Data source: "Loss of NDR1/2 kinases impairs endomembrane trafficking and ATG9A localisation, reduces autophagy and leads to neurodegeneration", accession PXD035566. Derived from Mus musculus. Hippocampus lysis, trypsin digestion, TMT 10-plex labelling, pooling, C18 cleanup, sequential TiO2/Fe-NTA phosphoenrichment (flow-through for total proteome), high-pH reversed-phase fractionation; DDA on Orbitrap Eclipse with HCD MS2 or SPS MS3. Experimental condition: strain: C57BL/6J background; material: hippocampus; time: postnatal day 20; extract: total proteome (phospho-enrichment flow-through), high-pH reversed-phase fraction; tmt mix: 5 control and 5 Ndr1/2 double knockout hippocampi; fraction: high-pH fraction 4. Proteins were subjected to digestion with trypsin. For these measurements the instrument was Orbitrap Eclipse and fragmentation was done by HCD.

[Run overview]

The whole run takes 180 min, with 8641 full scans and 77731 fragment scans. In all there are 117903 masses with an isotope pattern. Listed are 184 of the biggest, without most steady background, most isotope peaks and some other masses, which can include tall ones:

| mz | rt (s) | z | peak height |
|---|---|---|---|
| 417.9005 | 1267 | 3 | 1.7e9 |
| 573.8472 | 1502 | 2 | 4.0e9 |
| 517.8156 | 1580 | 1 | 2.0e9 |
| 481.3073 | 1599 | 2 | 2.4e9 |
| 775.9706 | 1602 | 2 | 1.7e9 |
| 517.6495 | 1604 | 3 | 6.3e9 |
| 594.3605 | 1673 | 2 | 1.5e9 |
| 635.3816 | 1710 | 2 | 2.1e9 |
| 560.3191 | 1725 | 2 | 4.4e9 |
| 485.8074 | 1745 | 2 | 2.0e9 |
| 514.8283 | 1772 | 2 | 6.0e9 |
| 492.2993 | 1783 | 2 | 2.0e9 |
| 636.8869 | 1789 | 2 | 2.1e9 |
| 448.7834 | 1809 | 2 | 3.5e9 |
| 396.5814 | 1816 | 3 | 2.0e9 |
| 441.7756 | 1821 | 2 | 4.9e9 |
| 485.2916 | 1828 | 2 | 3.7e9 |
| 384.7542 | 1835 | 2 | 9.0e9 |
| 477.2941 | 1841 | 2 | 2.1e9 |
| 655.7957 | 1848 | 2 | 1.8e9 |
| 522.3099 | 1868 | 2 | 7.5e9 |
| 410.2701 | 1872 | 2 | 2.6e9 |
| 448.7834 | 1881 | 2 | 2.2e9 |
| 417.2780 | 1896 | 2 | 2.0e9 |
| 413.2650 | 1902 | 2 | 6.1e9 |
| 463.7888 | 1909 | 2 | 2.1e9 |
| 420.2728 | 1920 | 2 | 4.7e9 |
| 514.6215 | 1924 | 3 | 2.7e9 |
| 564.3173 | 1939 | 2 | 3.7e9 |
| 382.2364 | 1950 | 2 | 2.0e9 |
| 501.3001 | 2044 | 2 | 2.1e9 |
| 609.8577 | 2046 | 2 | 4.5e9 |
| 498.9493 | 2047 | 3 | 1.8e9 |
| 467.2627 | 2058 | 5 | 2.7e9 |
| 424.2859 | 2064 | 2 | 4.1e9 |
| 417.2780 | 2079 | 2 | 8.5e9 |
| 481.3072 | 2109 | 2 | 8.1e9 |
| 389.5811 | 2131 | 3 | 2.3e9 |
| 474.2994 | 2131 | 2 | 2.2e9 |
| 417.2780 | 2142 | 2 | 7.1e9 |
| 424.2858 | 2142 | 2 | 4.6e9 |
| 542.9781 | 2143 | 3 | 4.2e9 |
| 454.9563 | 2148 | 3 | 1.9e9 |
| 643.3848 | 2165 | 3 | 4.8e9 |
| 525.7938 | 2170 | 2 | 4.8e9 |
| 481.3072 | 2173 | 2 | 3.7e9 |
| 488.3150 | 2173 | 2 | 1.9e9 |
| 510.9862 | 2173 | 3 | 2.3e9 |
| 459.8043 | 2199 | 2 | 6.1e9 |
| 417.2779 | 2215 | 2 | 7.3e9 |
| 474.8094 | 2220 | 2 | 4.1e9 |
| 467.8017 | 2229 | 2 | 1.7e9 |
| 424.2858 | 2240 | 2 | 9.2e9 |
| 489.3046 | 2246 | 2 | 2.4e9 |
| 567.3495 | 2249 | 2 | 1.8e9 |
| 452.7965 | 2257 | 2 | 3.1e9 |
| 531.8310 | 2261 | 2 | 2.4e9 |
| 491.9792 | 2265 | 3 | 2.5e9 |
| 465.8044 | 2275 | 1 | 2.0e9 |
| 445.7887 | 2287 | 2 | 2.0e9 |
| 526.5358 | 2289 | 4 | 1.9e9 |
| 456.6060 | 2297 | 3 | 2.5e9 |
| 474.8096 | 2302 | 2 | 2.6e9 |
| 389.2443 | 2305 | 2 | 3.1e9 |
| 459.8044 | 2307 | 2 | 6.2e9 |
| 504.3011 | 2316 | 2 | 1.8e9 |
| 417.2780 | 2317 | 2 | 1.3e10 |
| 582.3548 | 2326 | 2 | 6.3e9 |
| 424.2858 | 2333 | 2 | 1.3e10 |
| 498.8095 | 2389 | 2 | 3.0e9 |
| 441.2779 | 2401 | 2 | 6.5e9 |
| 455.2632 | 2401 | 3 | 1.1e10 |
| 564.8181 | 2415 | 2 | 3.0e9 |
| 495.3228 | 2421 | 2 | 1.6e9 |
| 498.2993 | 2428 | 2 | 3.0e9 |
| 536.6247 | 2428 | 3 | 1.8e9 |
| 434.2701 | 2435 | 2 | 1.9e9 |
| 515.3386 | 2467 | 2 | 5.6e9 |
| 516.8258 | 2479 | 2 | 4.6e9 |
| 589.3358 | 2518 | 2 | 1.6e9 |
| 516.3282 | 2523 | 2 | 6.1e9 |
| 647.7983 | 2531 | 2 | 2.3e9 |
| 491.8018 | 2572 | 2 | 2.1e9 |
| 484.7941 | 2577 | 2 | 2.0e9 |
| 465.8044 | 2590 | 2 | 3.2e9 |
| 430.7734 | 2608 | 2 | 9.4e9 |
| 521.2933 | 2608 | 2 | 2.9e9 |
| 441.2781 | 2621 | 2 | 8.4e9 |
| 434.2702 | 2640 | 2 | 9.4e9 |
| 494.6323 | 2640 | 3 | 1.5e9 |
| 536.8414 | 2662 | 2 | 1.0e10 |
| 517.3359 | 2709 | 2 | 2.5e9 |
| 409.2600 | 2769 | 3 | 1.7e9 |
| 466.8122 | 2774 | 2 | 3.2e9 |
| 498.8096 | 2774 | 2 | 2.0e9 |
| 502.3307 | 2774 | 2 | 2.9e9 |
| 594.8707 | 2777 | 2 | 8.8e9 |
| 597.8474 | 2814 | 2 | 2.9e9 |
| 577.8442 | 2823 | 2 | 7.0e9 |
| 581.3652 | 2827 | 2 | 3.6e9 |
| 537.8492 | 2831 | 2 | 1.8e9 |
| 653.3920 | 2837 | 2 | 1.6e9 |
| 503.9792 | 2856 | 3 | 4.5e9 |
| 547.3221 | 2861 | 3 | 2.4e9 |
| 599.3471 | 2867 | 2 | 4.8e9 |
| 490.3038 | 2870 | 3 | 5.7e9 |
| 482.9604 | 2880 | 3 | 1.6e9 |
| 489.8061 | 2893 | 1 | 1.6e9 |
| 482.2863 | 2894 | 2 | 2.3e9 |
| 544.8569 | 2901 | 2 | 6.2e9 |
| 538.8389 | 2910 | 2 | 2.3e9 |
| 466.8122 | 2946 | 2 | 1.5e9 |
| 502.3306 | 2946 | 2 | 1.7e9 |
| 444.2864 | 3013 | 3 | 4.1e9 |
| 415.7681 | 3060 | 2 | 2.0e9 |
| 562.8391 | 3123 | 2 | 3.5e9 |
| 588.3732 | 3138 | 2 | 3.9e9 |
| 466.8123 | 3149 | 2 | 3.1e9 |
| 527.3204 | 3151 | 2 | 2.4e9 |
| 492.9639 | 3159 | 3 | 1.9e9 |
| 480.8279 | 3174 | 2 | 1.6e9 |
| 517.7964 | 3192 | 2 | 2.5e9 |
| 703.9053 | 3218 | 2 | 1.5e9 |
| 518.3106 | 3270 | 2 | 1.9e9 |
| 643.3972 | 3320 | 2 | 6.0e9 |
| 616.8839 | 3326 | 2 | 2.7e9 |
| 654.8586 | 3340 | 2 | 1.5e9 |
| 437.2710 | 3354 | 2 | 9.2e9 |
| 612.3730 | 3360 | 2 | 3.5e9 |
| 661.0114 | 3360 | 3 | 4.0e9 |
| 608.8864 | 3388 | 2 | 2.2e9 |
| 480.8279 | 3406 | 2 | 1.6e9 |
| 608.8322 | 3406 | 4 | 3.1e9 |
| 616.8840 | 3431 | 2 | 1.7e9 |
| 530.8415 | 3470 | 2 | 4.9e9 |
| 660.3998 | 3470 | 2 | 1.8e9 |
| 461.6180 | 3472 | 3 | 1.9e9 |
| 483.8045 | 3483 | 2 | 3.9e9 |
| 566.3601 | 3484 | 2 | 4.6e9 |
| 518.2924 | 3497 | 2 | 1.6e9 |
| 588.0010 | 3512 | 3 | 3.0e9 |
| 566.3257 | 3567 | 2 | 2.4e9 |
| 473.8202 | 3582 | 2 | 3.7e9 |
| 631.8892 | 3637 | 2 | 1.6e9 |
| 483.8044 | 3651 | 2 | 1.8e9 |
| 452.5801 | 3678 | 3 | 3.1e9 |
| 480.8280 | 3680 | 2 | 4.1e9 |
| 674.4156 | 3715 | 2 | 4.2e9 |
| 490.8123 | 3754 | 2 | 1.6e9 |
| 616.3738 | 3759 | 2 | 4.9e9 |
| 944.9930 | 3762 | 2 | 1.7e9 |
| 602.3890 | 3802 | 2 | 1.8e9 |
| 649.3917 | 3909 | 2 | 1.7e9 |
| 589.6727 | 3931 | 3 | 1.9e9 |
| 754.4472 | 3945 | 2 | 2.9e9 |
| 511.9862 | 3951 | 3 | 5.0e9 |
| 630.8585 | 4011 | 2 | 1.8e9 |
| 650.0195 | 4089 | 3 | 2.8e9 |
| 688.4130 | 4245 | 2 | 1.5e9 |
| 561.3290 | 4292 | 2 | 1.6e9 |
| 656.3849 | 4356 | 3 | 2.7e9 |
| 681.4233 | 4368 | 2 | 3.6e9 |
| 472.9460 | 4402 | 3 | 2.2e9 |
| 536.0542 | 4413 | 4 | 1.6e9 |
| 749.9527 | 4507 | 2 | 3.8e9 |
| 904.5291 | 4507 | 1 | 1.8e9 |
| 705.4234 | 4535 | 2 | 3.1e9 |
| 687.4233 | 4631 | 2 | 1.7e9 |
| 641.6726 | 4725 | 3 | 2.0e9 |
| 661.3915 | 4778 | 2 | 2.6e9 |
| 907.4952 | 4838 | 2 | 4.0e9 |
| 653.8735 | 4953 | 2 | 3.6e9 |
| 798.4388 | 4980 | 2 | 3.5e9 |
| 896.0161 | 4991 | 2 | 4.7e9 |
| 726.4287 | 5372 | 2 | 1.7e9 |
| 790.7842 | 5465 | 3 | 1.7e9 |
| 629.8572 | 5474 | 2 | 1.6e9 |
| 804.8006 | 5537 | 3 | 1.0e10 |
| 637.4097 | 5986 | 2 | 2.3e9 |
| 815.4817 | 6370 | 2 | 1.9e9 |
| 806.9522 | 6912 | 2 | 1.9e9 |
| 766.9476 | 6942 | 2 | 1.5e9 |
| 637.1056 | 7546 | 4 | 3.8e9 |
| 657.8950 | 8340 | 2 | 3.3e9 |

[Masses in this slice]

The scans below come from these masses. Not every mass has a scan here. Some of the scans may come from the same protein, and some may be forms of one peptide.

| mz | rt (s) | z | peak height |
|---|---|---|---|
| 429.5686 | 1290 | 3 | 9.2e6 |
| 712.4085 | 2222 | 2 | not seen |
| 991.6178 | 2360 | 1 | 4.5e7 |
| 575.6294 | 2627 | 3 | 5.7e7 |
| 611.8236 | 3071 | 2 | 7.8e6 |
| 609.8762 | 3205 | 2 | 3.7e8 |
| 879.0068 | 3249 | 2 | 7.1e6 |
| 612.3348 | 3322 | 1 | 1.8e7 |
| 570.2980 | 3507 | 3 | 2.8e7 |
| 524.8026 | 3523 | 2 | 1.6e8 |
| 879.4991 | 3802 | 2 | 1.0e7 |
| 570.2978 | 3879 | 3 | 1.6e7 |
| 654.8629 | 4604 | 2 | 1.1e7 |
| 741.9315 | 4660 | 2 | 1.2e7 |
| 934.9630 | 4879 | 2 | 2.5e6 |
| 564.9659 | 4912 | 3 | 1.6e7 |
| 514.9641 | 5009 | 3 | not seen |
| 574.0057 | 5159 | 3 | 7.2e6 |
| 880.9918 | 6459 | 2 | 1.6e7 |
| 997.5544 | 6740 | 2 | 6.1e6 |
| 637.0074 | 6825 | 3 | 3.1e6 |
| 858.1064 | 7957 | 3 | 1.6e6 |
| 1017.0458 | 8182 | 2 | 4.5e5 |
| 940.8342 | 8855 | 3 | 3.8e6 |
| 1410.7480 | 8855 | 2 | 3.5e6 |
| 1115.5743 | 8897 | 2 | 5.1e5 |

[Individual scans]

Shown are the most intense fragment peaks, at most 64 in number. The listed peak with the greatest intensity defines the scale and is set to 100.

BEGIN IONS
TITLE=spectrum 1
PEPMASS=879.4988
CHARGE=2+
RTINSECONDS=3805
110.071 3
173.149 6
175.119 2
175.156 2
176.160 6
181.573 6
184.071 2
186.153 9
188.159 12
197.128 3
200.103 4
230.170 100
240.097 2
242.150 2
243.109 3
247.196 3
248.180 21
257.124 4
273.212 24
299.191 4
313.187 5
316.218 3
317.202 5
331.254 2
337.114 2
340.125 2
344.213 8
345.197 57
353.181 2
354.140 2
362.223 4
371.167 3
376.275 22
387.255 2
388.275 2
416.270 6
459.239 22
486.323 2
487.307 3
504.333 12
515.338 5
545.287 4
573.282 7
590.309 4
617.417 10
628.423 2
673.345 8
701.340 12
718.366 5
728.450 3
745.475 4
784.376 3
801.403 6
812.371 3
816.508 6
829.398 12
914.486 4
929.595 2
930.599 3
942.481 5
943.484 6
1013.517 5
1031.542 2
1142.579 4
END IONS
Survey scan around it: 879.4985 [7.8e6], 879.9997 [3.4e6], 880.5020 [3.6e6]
Proposed peptide: [TMT6plex]-N[Deamidated]NNQQLAQLQK[TMT6plex]
Confidence: more likely than not
Could also be: [TMT6plex]-NN[Deamidated]NQQLAQLQK[TMT6plex] (less likely)
The site of the modification is ambiguous.
Ions assigned (first sequence): 230.170: intact tag, 313.187: internal QLA, 317.202: a1, 345.197: b1, 371.167: internal NQQ, 376.275: y1, 459.239: b2, 486.323: y2-H2O, 487.307: y2-NH3, 504.333: y2, 545.287: a3, 573.282: b3, 617.417: y3, 673.345: a4, 701.340: b4, 728.450: y4-NH3, 745.475: y4, 801.403: a5, 812.371: b5-NH3, 816.508: y5, 829.398: b5, 914.486: a6, 929.595: y6, 930.599: y6 iso1, 942.481: b6, 1013.517: b7

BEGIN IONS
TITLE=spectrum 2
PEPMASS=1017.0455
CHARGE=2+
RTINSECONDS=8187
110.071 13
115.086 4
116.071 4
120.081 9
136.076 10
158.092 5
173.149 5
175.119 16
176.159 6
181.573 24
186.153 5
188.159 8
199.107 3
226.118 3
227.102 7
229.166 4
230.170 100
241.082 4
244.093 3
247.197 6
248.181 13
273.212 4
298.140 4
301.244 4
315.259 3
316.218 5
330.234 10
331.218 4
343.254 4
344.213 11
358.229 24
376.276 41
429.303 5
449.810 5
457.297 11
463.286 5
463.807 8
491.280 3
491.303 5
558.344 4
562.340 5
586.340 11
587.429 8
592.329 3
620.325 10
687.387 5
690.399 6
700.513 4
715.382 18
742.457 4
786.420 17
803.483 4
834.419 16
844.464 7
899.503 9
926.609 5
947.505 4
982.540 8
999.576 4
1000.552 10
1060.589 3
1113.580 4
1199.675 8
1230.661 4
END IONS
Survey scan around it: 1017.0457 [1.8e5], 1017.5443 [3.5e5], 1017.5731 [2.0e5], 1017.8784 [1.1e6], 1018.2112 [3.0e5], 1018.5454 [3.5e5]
Proposed peptide: [TMT6plex]-NFEVDLLEIGGSQNLR
Confidence: almost certain
Could also be: -
Ions assigned: 120.081: immonium F, 158.092: y1-NH3, 175.119: y1, 230.170: intact tag, 316.218: a1, 344.213: b1, 463.286: a2, 491.280: b2, 592.329: a3, 620.325: b3, 834.419: b5, 844.464: y8, 947.505: b6, 1060.589: b7, 1199.675: y11

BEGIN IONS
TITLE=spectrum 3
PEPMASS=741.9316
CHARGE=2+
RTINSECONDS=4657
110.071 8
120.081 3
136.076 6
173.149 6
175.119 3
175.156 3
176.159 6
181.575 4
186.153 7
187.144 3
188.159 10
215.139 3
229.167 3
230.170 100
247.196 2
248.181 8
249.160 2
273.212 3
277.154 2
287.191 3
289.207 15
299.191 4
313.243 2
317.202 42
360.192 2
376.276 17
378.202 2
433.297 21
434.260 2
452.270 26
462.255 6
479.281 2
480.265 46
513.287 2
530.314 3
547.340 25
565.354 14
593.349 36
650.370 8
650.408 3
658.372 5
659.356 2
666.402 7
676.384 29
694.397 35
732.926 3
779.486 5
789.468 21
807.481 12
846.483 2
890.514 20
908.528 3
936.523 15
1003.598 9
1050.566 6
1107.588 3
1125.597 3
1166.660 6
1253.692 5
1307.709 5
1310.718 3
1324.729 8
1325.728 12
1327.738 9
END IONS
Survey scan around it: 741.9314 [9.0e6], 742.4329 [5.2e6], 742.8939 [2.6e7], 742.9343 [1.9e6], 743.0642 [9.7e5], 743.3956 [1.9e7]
Proposed peptide: [TMT6plex]-SYLTLENGK[TMT6plex]
Confidence: almost certain
Could also be: -
Ions assigned: 136.076: immonium Y, 187.144: internal LT-CO, 215.139: internal LT, 230.170: intact tag, 249.160: internal YL-CO, 277.154: internal YL, 289.207: a1, 317.202: b1, 360.192: internal YLT-H2O, 376.276: y1, 378.202: internal YLT, 433.297: y2, 452.270: a2, 462.255: b2-H2O, 480.265: b2, 530.314: y3-NH3, 547.340: y3, 565.354: a3, 593.349: b3, 658.372: y4-H2O, 659.356: y4-NH3, 666.402: a4, 676.384: y4, 694.397: b4, 732.926: precursor-H2O++, 779.486: a5, 789.468: y5, 807.481: b5, 890.514: y6, 908.528: a6, 936.523: b6, 1003.598: y7, 1050.566: b7, 1107.588: b8, 1166.660: y8

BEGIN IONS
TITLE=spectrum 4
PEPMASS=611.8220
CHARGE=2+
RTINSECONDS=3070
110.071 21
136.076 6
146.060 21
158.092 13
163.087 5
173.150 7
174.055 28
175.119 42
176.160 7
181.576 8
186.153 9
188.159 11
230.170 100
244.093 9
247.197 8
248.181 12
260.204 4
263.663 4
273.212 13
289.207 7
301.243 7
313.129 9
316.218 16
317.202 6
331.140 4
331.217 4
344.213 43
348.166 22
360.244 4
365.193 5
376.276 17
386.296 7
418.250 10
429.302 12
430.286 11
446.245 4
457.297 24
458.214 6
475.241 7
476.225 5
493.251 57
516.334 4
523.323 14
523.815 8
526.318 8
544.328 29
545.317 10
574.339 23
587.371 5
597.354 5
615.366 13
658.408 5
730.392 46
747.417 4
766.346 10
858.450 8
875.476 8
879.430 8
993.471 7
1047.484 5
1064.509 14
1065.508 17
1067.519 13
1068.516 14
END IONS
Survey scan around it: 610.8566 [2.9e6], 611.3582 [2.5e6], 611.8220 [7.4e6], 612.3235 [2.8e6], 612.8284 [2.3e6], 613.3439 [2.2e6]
Proposed peptide: [TMT6plex]-NLSADQW[Trp->Kynurenin]R
Confidence: highly likely
Could also be: -
Ions assigned: 158.092: y1-NH3, 175.119: y1, 230.170: intact tag, 244.093: internal DQ, 316.218: a1, 344.213: b1, 348.166: y2-NH3, 365.193: y2, 429.302: a2, 457.297: b2, 475.241: y3-H2O, 476.225: y3-NH3, 493.251: y3, 516.334: a3, 526.318: b3-H2O, 544.328: b3, 587.371: a4, 597.354: b4-H2O, 615.366: b4, 730.392: b5, 766.346: y6, 858.450: b6, 879.430: y7

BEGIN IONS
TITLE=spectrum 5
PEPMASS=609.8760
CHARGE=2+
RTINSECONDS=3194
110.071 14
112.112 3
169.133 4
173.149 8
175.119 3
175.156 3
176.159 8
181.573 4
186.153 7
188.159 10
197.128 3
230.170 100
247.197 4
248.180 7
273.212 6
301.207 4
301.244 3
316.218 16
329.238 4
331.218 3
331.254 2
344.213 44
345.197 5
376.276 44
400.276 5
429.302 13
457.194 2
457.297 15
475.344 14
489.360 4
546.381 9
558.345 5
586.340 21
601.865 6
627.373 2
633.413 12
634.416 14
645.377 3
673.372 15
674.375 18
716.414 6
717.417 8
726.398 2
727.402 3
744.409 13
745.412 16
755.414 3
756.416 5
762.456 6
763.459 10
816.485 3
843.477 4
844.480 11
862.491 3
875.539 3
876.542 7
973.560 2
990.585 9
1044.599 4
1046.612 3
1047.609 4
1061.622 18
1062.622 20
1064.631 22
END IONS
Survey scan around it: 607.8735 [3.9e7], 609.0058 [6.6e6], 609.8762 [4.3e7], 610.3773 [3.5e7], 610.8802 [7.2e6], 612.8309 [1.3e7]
Proposed peptide: [TMT6plex]-NLESAVK[TMT6plex]
Confidence: almost certain
Could also be: -
Ions assigned: 230.170: intact tag, 316.218: a1, 344.213: b1, 376.276: y1, 429.302: a2, 457.297: b2, 475.344: y2, 546.381: y3, 558.345: a3, 586.340: b3, 633.413: y4, 645.377: a4, 673.372: b4, 716.414: a5, 726.398: b5-H2O, 744.409: b5, 762.456: y5, 843.477: b6, 875.539: y6

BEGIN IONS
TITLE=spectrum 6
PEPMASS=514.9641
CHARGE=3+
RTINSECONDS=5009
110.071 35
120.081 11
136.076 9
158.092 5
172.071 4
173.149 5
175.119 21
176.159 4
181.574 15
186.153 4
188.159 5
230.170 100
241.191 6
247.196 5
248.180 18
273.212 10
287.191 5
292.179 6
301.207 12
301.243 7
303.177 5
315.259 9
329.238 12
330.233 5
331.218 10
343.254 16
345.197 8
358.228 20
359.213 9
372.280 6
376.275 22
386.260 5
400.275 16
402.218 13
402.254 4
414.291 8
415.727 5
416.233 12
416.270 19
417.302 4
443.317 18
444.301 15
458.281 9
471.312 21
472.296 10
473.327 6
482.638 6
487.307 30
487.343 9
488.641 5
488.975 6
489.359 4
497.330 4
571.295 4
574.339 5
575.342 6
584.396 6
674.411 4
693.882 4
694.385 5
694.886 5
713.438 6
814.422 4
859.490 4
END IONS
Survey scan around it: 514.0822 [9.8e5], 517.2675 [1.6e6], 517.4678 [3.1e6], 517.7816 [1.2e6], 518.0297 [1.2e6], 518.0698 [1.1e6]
Proposed peptide: [TMT6plex]-QLLEELERQR
Confidence: almost certain
Could also be: -
Ions assigned: 158.092: y1-NH3, 175.119: y1, 230.170: intact tag, 303.177: y2, 330.233: a1, 358.228: b1, 415.727: y6++, 443.317: a2, 471.312: b2, 571.295: y4-NH3, 584.396: b3, 713.438: b4

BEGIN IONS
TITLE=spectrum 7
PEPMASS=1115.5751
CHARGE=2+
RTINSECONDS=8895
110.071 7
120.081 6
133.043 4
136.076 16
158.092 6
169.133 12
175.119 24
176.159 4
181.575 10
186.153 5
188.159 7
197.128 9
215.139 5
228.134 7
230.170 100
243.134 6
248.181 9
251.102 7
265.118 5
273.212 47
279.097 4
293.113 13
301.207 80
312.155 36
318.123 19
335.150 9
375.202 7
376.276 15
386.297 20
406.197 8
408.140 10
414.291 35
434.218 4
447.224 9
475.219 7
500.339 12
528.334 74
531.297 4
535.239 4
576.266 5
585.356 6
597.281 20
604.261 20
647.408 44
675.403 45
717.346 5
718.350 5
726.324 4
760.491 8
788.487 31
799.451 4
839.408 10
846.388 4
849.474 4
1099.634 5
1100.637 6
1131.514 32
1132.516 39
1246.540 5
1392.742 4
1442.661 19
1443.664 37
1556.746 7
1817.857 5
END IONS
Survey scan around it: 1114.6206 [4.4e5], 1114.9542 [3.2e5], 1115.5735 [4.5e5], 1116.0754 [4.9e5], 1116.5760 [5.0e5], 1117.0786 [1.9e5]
Proposed peptide: [TMT6plex]-AINFLPVDYEIEYVC[Carbamidomethyl]R
Confidence: almost certain
Could also be: -
Ions assigned: 120.081: immonium F, 133.043: immonium C(cam), 136.076: immonium Y, 158.092: y1-NH3, 169.133: internal PV-CO, 175.119: y1, 197.128: internal PV, 215.139: internal EI-CO, 228.134: internal IN, 230.170: intact tag, 243.134: internal EI, 251.102: internal DY-CO, 265.118: internal YE-CO, 273.212: a1, 279.097: internal DY, 293.113: internal YE, 301.207: b1, 312.155: internal PVD, 318.123: y2-NH3, 335.150: y2, 375.202: internal INF, 386.297: a2, 406.197: internal YEI, 408.140: internal DYE, 414.291: b2, 434.218: y3, 475.219: internal PVDY, 500.339: a3, 528.334: b3, 535.239: internal YEIE, 597.281: y4, 604.261: internal PVDYE, 647.408: a4, 675.403: b4, 717.346: internal PVDYEI, 726.324: y5, 760.491: a5, 788.487: b5, 839.408: y6, 1099.634: b8, 1100.637: b8 iso1, 1131.514: y8, 1132.516: y8 iso1, 1246.540: y9, 1442.661: y11

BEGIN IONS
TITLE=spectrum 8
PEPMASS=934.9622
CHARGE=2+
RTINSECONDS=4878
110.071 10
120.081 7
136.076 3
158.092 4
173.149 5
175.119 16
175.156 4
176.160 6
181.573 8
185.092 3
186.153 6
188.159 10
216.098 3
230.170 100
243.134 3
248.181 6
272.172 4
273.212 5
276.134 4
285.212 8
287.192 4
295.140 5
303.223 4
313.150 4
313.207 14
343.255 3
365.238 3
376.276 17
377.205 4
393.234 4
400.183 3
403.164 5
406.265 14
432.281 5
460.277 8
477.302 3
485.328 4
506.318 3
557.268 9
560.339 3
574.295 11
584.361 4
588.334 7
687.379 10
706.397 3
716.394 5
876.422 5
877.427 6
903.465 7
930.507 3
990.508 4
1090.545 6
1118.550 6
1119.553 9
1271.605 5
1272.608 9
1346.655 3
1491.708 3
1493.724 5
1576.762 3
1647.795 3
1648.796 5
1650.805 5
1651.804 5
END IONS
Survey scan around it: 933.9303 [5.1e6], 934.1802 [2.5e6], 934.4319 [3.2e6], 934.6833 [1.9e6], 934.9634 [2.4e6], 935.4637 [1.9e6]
Proposed peptide: [TMT6plex]-M[Oxidation]FQQC[Carbamidomethyl]LELPSQSR
Confidence: highly likely
Could also be: -
Ions assigned: 120.081: immonium F, 158.092: y1-NH3, 175.119: y1, 230.170: intact tag, 377.205: b1, 460.277: b2-CH4SO, 557.268: y5-NH3, 574.295: y5, 588.334: b3-CH4SO, 687.379: y6, 716.394: b4-CH4SO, 876.422: b5-CH4SO, 1118.550: b7-CH4SO

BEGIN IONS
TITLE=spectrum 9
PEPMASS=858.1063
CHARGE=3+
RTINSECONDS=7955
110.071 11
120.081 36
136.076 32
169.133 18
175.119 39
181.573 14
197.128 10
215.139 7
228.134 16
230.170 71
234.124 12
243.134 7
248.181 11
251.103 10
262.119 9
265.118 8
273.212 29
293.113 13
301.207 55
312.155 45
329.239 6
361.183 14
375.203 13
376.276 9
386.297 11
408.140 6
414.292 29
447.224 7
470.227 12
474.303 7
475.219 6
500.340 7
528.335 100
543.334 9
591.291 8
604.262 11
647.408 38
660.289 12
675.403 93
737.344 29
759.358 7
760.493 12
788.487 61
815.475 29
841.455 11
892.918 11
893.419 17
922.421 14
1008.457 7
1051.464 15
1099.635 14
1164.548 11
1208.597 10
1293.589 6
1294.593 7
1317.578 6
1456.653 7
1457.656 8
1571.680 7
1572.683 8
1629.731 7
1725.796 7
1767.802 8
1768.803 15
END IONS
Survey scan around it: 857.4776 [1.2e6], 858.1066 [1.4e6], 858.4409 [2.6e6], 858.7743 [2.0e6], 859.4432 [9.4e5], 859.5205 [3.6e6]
Compared with scan 7, this peptide measures about 342.16 Da heavier. The peaks in common include scan 7's b1, b2, b3, b4, b5, b8 and y1.
Proposed peptide: [TMT6plex]-AINFLPVDYEIEYVC[Carbamidomethyl]RGER
Confidence: almost certain
Could also be: -
Ions assigned: 120.081: immonium F, 136.076: immonium Y, 169.133: internal PV-CO, 175.119: y1, 197.128: internal PV, 215.139: internal EI-CO, 228.134: internal IN, 230.170: intact tag, 234.124: internal NF-CO, 243.134: internal EI, 262.119: internal NF, 265.118: internal YE-CO, 273.212: a1, 293.113: internal YE, 301.207: b1, 312.155: internal PVD, 361.183: y3, 375.203: internal INF, 386.297: a2, 408.140: internal DYE, 414.292: b2, 470.227: y7++, 475.219: internal PVDY, 500.340: a3, 528.335: b3, 591.291: y9++, 604.262: internal PVDYE, 647.408: a4, 660.289: y5-NH3, 675.403: b4, 737.344: y11++, 759.358: y6-NH3, 760.493: a5, 788.487: b5, 892.918: y14++, 893.419: y14++ iso1, 922.421: y7-NH3, 1051.464: y8-NH3, 1099.635: b8, 1164.548: y9-NH3, 1293.589: y10-NH3, 1294.593: y10-NH3 iso1, 1456.653: y11-NH3, 1457.656: y11-NH3 iso1, 1571.680: y12-NH3, 1572.683: y12-NH3 iso1, 1767.802: y14-NH3, 1768.803: y14-NH3 iso1

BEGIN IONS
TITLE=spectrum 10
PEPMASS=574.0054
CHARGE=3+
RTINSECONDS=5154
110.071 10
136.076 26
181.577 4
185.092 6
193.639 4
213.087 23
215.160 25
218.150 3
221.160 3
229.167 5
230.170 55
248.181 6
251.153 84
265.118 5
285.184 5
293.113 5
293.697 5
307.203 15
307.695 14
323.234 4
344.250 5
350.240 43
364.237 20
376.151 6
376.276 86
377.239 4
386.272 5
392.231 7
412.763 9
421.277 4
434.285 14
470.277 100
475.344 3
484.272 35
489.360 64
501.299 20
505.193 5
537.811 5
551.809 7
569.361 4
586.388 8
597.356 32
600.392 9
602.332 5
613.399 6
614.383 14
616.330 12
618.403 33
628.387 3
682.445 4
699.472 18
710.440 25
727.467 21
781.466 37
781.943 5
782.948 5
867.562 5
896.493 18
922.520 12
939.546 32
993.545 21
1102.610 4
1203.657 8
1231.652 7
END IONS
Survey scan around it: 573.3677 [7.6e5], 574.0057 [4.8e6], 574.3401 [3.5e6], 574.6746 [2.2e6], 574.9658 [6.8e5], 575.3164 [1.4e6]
Proposed peptide: [TMT6plex]-RDILPDYELK[TMT6plex]
Confidence: almost certain
Could also be: -
Ions assigned: 136.076: immonium Y, 185.092: internal PD-CO, 193.639: b1++, 213.087: internal PD, 230.170: intact tag, 251.153: b2++, 265.118: internal YE-CO, 293.113: internal YE, 307.695: b3++, 364.237: b4++, 376.151: internal PDY, 376.276: y1, 386.272: b1, 412.763: b5++, 470.277: b6++, 484.272: b2-NH3, 489.360: y2, 501.299: b2, 505.193: internal PDYE, 551.809: b7++, 586.388: a3, 597.356: b3-NH3, 600.392: y3-H2O, 614.383: b3, 616.330: b8++, 618.403: y3, 699.472: a4, 710.440: b4-NH3, 727.467: b4, 781.466: y4, 896.493: y5, 922.520: b6-NH3, 939.546: b6, 993.545: y6, 1102.610: b7, 1203.657: a8, 1231.652: b8

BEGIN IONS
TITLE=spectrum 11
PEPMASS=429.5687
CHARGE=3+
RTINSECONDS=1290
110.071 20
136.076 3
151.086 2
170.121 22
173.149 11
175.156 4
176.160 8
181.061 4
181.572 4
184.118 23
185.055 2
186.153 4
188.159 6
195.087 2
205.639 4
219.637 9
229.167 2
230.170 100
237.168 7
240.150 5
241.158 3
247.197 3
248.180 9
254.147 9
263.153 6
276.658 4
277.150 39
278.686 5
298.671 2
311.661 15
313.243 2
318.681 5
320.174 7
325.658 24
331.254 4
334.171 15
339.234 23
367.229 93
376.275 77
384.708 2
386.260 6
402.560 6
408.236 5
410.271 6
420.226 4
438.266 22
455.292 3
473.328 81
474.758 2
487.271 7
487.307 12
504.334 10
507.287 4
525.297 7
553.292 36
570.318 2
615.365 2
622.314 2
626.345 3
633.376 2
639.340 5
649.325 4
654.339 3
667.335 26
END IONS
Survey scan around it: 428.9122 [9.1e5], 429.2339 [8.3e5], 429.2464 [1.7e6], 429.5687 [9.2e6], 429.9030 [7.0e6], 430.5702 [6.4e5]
Proposed peptide: [TMT6plex]-HADNM[Oxidation]PK[TMT6plex]
Confidence: almost certain
Could also be: -
Ions assigned: 110.071: immonium H, 184.118: b1++, 219.637: b2++, 230.170: intact tag, 237.168: y2++, 277.150: b3++, 325.658: b4-NH3++, 334.171: b4++, 339.234: a1, 367.229: b1, 376.275: y1, 408.236: precursor-CH4SO+++, 410.271: a2, 438.266: b2, 473.328: y2, 525.297: a3, 553.292: b3, 639.340: a4, 649.325: b4-H2O, 667.335: b4

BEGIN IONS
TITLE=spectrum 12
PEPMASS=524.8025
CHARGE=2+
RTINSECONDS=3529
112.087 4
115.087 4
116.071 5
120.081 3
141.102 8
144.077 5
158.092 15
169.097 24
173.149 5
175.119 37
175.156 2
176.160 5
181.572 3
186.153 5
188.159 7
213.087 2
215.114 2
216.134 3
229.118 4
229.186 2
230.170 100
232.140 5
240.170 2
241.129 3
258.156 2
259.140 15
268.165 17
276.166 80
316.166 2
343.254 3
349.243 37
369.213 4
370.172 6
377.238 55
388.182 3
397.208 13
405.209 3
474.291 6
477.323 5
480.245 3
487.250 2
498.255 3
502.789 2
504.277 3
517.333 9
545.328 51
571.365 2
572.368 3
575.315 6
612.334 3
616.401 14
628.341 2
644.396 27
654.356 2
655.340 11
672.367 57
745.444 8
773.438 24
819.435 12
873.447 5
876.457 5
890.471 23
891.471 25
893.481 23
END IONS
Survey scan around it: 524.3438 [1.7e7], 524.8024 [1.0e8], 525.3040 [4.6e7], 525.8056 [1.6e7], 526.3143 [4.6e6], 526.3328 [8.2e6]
Proposed peptide: [TMT6plex]-FPAVETR
Confidence: almost certain
Could also be: -
Ions assigned: 112.087: immonium R-NH3, 120.081: immonium F, 141.102: internal PA-CO, 158.092: y1-NH3, 169.097: internal PA, 175.119: y1, 229.118: internal VE, 230.170: intact tag, 258.156: y2-H2O, 259.140: y2-NH3, 268.165: internal PAV, 276.166: y2, 349.243: a1, 377.238: b1, 388.182: y3-NH3, 397.208: internal PAVE, 405.209: y3, 474.291: b2, 487.250: y4-NH3, 498.255: internal PAVET, 504.277: y4, 517.333: a3, 545.328: b3, 575.315: y5, 616.401: a4, 644.396: b4, 654.356: y6-H2O, 655.340: y6-NH3, 672.367: y6, 745.444: a5, 773.438: b5

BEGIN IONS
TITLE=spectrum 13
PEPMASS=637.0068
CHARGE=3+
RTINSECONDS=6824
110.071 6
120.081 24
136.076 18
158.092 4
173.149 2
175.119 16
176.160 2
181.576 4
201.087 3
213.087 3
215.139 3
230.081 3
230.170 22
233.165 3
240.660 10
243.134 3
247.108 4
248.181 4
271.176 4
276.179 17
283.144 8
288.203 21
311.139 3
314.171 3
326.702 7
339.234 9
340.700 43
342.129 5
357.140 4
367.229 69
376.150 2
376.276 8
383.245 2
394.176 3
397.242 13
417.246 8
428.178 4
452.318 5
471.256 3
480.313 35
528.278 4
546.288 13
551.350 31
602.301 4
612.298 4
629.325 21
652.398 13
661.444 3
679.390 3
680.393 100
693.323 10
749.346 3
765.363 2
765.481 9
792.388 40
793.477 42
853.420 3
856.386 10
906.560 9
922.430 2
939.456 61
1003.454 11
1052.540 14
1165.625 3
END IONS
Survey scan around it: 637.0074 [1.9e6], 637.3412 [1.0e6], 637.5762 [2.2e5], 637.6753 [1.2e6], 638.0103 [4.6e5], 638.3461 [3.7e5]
Proposed peptide: [TMT6plex]-HIAELIFYM[Oxidation]EELR
Confidence: almost certain
Could also be: -
Ions assigned: 110.071: immonium H, 120.081: immonium F, 136.076: immonium Y, 158.092: y1-NH3, 175.119: y1, 201.087: internal AE, 215.139: internal EL-CO, 230.170: intact tag, 240.660: b2++, 243.134: internal EL, 271.176: y2-NH3, 276.179: b3++, 283.144: internal FY-CO, 288.203: y2, 311.139: internal FY, 314.171: internal IAE, 339.234: a1, 340.700: b4++, 367.229: b1, 397.242: b5++, 417.246: y3, 452.318: a2, 480.313: b2, 528.278: y4-H2O, 546.288: y4, 551.350: b3, 629.325: y5-CH4SO, 652.398: a4, 680.393: b4, 693.323: y5, 765.481: a5, 792.388: y6-CH4SO, 793.477: b5, 856.386: y6, 906.560: b6, 939.456: y7-CH4SO, 1003.454: y7, 1052.540: y8-CH4SO, 1165.625: y9-CH4SO

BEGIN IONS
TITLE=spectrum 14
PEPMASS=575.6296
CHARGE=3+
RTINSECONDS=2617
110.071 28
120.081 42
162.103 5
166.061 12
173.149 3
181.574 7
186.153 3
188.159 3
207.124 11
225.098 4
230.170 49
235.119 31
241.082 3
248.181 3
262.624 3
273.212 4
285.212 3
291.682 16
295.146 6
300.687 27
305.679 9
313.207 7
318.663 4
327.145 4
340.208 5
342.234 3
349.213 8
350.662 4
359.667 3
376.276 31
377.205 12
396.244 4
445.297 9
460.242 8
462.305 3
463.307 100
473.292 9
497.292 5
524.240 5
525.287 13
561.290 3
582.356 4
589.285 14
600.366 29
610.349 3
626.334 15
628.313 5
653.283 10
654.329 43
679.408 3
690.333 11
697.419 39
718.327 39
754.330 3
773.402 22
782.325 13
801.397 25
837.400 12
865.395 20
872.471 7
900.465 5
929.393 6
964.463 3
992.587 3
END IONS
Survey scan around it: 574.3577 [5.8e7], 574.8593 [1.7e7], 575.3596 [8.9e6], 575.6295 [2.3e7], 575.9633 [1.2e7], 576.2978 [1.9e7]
Proposed peptide: [TMT6plex]-M[Oxidation]M[Oxidation]EEFVPHSK[TMT6plex]
Confidence: almost certain
Could also be: -
Ions assigned: 110.071: immonium H, 120.081: immonium F, 207.124: internal PH-CO, 225.098: internal HS, 230.170: intact tag, 235.119: internal PH, 291.682: y3-H2O++, 300.687: y3++, 340.208: y4-H2O++, 349.213: y4++, 376.276: y1, 377.205: b1, 445.297: y2-H2O, 460.242: b2-CH4SO, 463.307: y2, 524.240: b2, 582.356: y3-H2O, 589.285: b3-CH4SO, 600.366: y3, 653.283: b3, 679.408: y4-H2O, 697.419: y4, 718.327: b4-CH4SO, 754.330: a4, 782.325: b4, 865.395: b5-CH4SO, 929.393: b5, 964.463: b6-CH4SO

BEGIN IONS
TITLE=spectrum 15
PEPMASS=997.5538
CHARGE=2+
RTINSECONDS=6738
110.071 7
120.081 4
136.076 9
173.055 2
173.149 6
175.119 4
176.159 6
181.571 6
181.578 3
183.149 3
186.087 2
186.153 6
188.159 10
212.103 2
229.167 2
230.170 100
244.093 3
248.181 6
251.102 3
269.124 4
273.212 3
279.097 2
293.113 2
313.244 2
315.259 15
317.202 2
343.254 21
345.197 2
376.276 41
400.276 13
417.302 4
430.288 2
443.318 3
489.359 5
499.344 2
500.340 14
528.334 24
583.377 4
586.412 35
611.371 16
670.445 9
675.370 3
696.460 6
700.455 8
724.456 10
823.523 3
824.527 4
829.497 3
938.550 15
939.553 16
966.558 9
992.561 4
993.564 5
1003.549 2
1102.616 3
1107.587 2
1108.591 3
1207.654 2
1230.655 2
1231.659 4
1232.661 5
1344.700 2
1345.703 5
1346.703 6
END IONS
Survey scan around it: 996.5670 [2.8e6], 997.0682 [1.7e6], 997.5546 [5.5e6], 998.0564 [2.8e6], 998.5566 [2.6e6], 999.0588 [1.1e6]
Proposed peptide: [TMT6plex]-LGQM[Oxidation]IVDYENPLK[TMT6plex]
Confidence: almost certain
Could also be: -
Ions assigned: 136.076: immonium Y, 230.170: intact tag, 315.259: a1, 343.254: b1, 376.276: y1, 400.276: b2, 489.359: y2, 500.340: a3, 528.334: b3, 586.412: y3, 611.371: b4-CH4SO, 675.370: b4, 700.455: y4, 724.456: b5-CH4SO, 823.523: b6-CH4SO, 829.497: y5, 938.550: b7-CH4SO, 939.553: b7-CH4SO iso1, 992.561: y6, 993.564: y6 iso1, 1107.587: y7, 1230.655: b9-CH4SO, 1344.700: b10-CH4SO

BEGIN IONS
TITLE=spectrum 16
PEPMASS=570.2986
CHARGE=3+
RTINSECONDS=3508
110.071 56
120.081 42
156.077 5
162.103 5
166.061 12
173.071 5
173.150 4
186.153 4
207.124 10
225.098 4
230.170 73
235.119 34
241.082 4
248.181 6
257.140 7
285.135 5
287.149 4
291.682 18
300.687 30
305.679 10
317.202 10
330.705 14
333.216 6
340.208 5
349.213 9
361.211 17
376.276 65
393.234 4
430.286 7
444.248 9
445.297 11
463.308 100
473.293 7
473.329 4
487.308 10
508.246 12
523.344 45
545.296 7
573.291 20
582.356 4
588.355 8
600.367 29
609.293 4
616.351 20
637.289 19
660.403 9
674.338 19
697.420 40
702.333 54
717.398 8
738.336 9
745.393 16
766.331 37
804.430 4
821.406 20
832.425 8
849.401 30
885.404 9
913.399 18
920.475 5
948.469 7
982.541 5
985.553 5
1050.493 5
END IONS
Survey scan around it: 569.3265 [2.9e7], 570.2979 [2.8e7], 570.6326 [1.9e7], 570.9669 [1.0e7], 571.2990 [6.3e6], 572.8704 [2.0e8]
Compared with scan 14, this peptide measures about 15.99 Da lighter. Recurring here: that scan's y1, y2, y3, y3++, y4 and y4++. Shifted by that mass: scan 14's b1 to 361.211, b2 to 508.246, b3 to 637.289, b4 to 766.331, b5 to 913.399.
Proposed peptide: [TMT6plex]-MM[Oxidation]EEFVPHSK[TMT6plex]
Confidence: almost certain
Could also be: -
Ions assigned: 110.071: immonium H, 120.081: immonium F, 207.124: internal PH-CO, 225.098: internal HS, 230.170: intact tag, 235.119: internal PH, 291.682: y3-H2O++, 300.687: y3++, 333.216: a1, 340.208: y4-H2O++, 349.213: y4++, 361.211: b1, 376.276: y1, 444.248: b2-CH4SO, 445.297: y2-H2O, 463.308: y2, 508.246: b2, 573.291: b3-CH4SO, 582.356: y3-H2O, 600.367: y3, 609.293: a3, 637.289: b3, 697.420: y4, 702.333: b4-CH4SO, 738.336: a4, 766.331: b4, 849.401: b5-CH4SO, 885.404: a5, 913.399: b5, 948.469: b6-CH4SO

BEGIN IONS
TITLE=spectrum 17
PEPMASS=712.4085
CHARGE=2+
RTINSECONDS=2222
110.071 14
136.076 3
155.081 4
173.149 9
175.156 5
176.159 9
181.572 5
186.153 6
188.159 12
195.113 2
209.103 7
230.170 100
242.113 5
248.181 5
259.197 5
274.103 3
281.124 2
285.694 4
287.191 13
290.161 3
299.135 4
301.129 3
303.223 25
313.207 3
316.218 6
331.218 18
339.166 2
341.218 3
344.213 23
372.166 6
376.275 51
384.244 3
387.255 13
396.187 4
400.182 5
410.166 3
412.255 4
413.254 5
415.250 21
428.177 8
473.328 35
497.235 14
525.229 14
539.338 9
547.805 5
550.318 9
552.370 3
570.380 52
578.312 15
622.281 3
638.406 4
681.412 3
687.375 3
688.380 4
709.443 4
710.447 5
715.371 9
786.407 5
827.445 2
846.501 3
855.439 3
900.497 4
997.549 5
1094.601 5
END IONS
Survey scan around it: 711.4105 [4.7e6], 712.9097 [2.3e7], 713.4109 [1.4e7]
Proposed peptide: [TMT6plex]-NAYHAVYK[TMT6plex]
Confidence: almost certain
Could also be: -
Ions assigned: 110.071: immonium H, 136.076: immonium Y, 230.170: intact tag, 316.218: a1, 344.213: b1, 372.166: internal AYH, 376.275: y1, 387.255: a2, 415.250: b2, 539.338: y2, 550.318: a3, 578.312: b3, 638.406: y3, 687.375: a4, 709.443: y4, 715.371: b4, 786.407: b5, 846.501: y5
Probable second peptide in the scan: [TMT6plex]-TPPGSGEPPK[TMT6plex]/2 at m/z 712.91, with 473.328: y2, 570.380: y3, 855.439: b7, 900.497: y7, 997.549: y8, 1094.601: y9

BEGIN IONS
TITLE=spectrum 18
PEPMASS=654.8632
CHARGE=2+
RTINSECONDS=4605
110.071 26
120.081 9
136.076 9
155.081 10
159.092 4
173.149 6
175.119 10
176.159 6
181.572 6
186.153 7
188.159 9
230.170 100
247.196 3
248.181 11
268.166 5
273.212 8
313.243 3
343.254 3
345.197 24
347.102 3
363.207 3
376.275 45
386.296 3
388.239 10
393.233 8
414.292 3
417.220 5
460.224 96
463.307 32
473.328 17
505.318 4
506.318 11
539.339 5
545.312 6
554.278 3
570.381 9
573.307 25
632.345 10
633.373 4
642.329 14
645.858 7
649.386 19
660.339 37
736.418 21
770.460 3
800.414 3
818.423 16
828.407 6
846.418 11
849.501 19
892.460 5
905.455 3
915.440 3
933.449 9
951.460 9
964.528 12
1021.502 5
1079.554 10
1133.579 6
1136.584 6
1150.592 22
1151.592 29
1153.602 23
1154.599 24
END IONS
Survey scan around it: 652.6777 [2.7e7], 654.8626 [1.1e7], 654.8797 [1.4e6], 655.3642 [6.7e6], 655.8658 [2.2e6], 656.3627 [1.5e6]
Proposed peptide: [TMT6plex]-DDLSWSK[TMT6plex]
Confidence: almost certain
Could also be: -
Ions assigned: 159.092: immonium W, 230.170: intact tag, 345.197: b1, 376.275: y1, 460.224: b2, 463.307: y2, 545.312: a3, 573.307: b3, 632.345: a4, 642.329: b4-H2O, 645.858: precursor-H2O++, 649.386: y3, 660.339: b4, 736.418: y4, 818.423: a5, 828.407: b5-H2O, 846.418: b5, 849.501: y5, 905.455: a6, 915.440: b6-H2O, 933.449: b6, 964.528: y6

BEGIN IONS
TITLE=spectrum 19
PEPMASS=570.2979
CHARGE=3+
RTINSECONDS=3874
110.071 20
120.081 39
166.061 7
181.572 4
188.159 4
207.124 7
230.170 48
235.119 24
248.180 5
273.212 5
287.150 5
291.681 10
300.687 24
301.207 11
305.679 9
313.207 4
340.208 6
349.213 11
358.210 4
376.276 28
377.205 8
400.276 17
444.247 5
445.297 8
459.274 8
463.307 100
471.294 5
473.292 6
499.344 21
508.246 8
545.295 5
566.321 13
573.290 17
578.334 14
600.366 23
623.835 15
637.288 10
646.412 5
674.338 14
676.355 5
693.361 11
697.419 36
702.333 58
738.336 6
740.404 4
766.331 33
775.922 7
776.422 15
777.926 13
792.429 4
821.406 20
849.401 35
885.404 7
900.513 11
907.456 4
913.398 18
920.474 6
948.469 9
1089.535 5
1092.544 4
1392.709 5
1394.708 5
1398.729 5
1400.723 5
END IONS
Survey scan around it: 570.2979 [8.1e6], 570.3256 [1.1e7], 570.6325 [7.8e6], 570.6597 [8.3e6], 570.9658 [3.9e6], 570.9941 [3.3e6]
Same precursor as scan 16, but 6 min later. A modification may sit on another residue here, which would move the fragments between the two sites. Shared peaks include that scan's b4, b5, y1, y2, y3, y3++, y4 and y4++.
Proposed peptide: [TMT6plex]-M[Oxidation]MEEFVPHSK[TMT6plex]
Confidence: highly likely
Could also be: -
Ions assigned: 110.071: immonium H, 120.081: immonium F, 207.124: internal PH-CO, 230.170: intact tag, 235.119: internal PH, 291.681: y3-H2O++, 300.687: y3++, 340.208: y4-H2O++, 349.213: y4++, 376.276: y1, 377.205: b1, 444.247: b2-CH4SO, 445.297: y2-H2O, 463.307: y2, 508.246: b2, 573.290: b3-CH4SO, 600.366: y3, 637.288: b3, 697.419: y4, 702.333: b4-CH4SO, 738.336: a4, 766.331: b4, 849.401: b5-CH4SO, 885.404: a5, 913.398: b5, 948.469: b6-CH4SO
Probable second peptide in the scan: [TMT6plex]-AVVFRDVDDSK[TMT6plex]/3 at m/z 570.33, with 400.276: b2, 499.344: b3, 578.334: y3, 646.412: b4, 693.361: y4, 792.429: y5, 907.456: y6

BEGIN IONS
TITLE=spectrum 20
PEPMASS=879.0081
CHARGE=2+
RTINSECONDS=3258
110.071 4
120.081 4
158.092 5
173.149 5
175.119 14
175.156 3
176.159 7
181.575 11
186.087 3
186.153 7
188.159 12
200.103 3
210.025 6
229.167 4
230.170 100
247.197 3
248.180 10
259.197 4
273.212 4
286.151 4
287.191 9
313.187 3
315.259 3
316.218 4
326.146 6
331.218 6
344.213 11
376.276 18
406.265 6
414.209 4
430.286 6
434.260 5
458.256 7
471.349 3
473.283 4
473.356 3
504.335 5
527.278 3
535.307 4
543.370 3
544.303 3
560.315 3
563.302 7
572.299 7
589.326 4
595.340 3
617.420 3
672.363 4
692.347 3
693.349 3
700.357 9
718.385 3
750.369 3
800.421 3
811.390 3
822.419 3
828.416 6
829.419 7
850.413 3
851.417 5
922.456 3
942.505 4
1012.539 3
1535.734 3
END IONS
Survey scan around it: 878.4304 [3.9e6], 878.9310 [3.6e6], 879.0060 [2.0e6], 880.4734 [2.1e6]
Proposed peptide: [TMT6plex]-NNNQQLAQLQK[TMT6plex]
Confidence: almost certain
Could also be: -
Ions assigned: 230.170: intact tag, 316.218: a1, 344.213: b1, 376.276: y1, 458.256: b2, 504.335: y2, 544.303: a3, 572.299: b3, 617.420: y3, 672.363: a4, 700.357: b4, 800.421: a5, 811.390: b5-NH3, 828.416: b5, 1012.539: b7
Probable second peptide in the scan: [TMT6plex]-GFEEGTAQM[Oxidation]SLGQR/2 at m/z 878.43, with 175.119: y1, 434.260: b2, 473.283: y4, 560.315: y5, 563.302: b3, 692.347: b4, 850.413: b6

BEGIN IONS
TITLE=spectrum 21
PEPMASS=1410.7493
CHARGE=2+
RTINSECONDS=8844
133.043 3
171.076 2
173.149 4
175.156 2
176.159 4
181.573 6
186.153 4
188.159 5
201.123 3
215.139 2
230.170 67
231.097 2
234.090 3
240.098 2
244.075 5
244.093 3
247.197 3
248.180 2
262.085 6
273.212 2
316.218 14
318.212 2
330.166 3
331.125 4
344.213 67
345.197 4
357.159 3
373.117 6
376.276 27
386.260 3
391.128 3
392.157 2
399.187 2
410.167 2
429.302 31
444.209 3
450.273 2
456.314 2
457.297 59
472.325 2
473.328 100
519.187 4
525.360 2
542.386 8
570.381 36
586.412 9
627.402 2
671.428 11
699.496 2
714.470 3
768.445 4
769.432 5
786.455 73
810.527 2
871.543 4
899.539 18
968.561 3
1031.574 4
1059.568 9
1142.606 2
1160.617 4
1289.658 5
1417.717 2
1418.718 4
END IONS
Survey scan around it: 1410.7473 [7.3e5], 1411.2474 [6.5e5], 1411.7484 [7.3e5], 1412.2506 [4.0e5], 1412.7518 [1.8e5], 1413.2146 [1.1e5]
Proposed peptide: [TMT6plex]-NLITDIC[Carbamidomethyl]TEQC[Carbamidomethyl]TLSDQLLPK[TMT6plex]
Confidence: almost certain
Could also be: -
Ions assigned: 133.043: immonium C(cam), 201.123: internal LS, 215.139: internal IT, 230.170: intact tag, 231.097: internal TE, 234.090: internal C[Carbamidomethyl]T-CO, 244.075: internal C[Carbamidomethyl]T-H2O, 244.093: internal DQ, 262.085: internal C[Carbamidomethyl]T, 316.218: a1, 330.166: internal ITD, 331.125: internal SDQ, 344.213: b1, 373.117: internal C[Carbamidomethyl]TE-H2O, 376.276: y1, 391.128: internal C[Carbamidomethyl]TE, 429.302: a2, 444.209: internal LSDQ, 457.297: b2, 473.328: y2, 519.187: internal C[Carbamidomethyl]TEQ, 542.386: a3, 570.381: b3, 586.412: y3, 671.428: b4, 699.496: y4, 768.445: b5-H2O, 769.432: b5-NH3, 786.455: b5, 810.527: y5-NH3, 871.543: a6, 899.539: b6, 1031.574: a7, 1059.568: b7, 1142.606: b8-H2O, 1160.617: b8, 1289.658: b9, 1417.717: b10, 1418.718: b10 iso1

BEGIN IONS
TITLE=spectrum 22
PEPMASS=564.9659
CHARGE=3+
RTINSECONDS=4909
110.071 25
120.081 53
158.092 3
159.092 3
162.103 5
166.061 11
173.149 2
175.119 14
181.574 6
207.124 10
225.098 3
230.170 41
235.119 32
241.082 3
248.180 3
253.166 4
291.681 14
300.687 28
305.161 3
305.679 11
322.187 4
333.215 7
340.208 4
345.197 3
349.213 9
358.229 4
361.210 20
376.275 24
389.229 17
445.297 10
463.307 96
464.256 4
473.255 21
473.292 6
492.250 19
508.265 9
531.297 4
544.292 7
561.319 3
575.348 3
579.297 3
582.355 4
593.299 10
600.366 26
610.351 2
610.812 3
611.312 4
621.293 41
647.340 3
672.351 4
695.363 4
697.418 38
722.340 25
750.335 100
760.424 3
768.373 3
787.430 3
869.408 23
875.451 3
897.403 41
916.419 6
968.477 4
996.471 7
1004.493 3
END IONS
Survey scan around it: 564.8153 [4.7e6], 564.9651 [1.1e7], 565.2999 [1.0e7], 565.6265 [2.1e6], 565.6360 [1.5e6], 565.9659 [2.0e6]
Compared with scan 19, this peptide measures about 16.00 Da lighter. The peaks in common include scan 19's y1, y2, y3, y3++, y4 and y4++. Moved by the same mass: scan 19's b1 to 361.210, b2 to 492.250, b3 to 621.293, b4 to 750.335, b5 to 897.403.
Proposed peptide: [TMT6plex]-MMEEFVPHSK[TMT6plex]
Confidence: almost certain
Could also be: -
Ions assigned: 110.071: immonium H, 120.081: immonium F, 207.124: internal PH-CO, 225.098: internal HS, 230.170: intact tag, 235.119: internal PH, 291.681: y3-H2O++, 300.687: y3++, 333.215: a1, 340.208: y4-H2O++, 349.213: y4++, 361.210: b1, 376.275: y1, 445.297: y2-H2O, 463.307: y2, 464.256: a2, 492.250: b2, 582.355: y3-H2O, 593.299: a3, 600.366: y3, 621.293: b3, 697.418: y4, 722.340: a4, 750.335: b4, 869.408: a5, 897.403: b5, 968.477: a6, 996.471: b6
Probable second peptide in the scan: [TMT6plex]-GADAQEDLRWFR/3 at m/z 564.96, with 175.119: y1, 322.187: y2, 358.229: b2, 473.255: b3, 508.265: y3, 544.292: b4, 672.351: b5, 916.419: b7

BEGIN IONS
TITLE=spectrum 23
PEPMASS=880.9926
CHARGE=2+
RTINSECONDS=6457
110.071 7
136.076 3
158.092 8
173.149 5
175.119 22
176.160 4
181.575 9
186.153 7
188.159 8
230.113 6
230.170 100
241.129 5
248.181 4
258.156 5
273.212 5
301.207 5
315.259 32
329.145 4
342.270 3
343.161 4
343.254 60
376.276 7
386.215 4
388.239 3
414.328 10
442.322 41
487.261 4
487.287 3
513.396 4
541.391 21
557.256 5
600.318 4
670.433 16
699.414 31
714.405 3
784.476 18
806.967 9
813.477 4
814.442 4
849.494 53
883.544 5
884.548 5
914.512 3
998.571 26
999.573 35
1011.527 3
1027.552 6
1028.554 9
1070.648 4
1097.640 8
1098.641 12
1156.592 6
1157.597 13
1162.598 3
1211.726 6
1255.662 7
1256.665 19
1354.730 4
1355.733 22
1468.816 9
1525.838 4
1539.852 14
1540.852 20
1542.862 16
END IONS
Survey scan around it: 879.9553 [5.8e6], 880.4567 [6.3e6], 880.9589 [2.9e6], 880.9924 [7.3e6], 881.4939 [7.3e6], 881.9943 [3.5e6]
Proposed peptide: [TMT6plex]-LVVENVDVLTQM[Oxidation]R
Confidence: almost certain
Could also be: -
Ions assigned: 158.092: y1-NH3, 175.119: y1, 230.170: intact tag, 258.156: y2-CH4SO, 315.259: a1, 329.145: internal NVD, 343.161: internal VEN, 343.254: b1, 386.215: y3-CH4SO, 414.328: a2, 442.322: b2, 487.261: y4-CH4SO, 513.396: a3, 541.391: b3, 670.433: b4, 699.414: y6-CH4SO, 784.476: b5, 814.442: y7-CH4SO, 883.544: b6, 884.548: b6 iso1, 998.571: b7, 1027.552: y9-CH4SO, 1097.640: b8, 1156.592: y10-CH4SO, 1255.662: y11-CH4SO, 1354.730: y12-CH4SO

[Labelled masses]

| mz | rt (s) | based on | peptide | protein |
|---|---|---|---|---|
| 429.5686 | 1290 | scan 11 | [TMT6plex]-HADNM[Oxidation]PK[TMT6plex] | Nckap1 |
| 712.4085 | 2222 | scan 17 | [TMT6plex]-NAYHAVYK[TMT6plex] | Nckap1 |
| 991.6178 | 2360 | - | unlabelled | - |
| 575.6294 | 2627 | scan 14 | [TMT6plex]-M[Oxidation]M[Oxidation]EEFVPHSK[TMT6plex] | Nckap1 |
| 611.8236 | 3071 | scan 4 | [TMT6plex]-NLSADQW[Trp->Kynurenin]R | Nckap1 |
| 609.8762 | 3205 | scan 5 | [TMT6plex]-NLESAVK[TMT6plex] | Nckap1 |
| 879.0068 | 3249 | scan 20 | [TMT6plex]-NNNQQLAQLQK[TMT6plex] | Nckap1 |
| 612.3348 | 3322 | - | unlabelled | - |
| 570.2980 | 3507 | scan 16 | [TMT6plex]-MM[Oxidation]EEFVPHSK[TMT6plex] | Nckap1 |
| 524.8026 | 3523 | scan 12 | [TMT6plex]-FPAVETR | Nckap1 |
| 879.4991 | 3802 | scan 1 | [TMT6plex]-N[Deamidated]NNQQLAQLQK[TMT6plex] (site uncertain) | Nckap1 |
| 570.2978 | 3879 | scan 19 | [TMT6plex]-M[Oxidation]MEEFVPHSK[TMT6plex] | Nckap1 |
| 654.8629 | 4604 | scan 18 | [TMT6plex]-DDLSWSK[TMT6plex] | Gabbr1 |
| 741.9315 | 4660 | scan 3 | [TMT6plex]-SYLTLENGK[TMT6plex] | Gabbr1 |
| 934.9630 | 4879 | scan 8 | [TMT6plex]-M[Oxidation]FQQC[Carbamidomethyl]LELPSQSR | Nckap1 |
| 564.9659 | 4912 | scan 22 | [TMT6plex]-MMEEFVPHSK[TMT6plex] | Nckap1 |
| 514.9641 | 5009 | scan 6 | [TMT6plex]-QLLEELERQR | Arglu1 |
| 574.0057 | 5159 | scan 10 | [TMT6plex]-RDILPDYELK[TMT6plex] | Gabbr1 |
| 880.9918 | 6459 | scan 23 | [TMT6plex]-LVVENVDVLTQM[Oxidation]R | Nckap1 |
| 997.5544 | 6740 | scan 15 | [TMT6plex]-LGQM[Oxidation]IVDYENPLK[TMT6plex] | Nckap1 |
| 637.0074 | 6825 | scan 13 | [TMT6plex]-HIAELIFYM[Oxidation]EELR | Nckap1 |
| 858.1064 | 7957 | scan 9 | [TMT6plex]-AINFLPVDYEIEYVC[Carbamidomethyl]RGER | Gabbr1 |
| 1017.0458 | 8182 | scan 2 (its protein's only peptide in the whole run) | [TMT6plex]-NFEVDLLEIGGSQNLR | Arl10 (rests on one peptide) |
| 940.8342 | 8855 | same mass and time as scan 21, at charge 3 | [TMT6plex]-NLITDIC[Carbamidomethyl]TEQC[Carbamidomethyl]TLSDQLLPK[TMT6plex] | Nckap1 |
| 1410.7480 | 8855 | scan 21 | [TMT6plex]-NLITDIC[Carbamidomethyl]TEQC[Carbamidomethyl]TLSDQLLPK[TMT6plex] | Nckap1 |
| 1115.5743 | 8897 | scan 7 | [TMT6plex]-AINFLPVDYEIEYVC[Carbamidomethyl]R | Gabbr1 |

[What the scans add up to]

- Scans 1, 4, 5, 8, 11, 12, 13, 14, 15, 16, 17, 19, 20, 21, 22 and 23: 12 peptides of Nck-associated protein 1 (Nckap1, P28660). These scans cover residues 52-58, 64-81, 178-190, 192-201, 218-225, 388-394, 404-416, 552-564, 612-631, 869-881 and 1114-1121 of its 1128 residues.
- Scans 3, 7, 9, 10 and 18: 5 peptides of Gamma-aminobutyric acid type B receptor subunit 1 (Gabbr1, Q9WV18). These scans cover residues 52-70, 102-110, 202-211 and 557-563 of its 960 residues.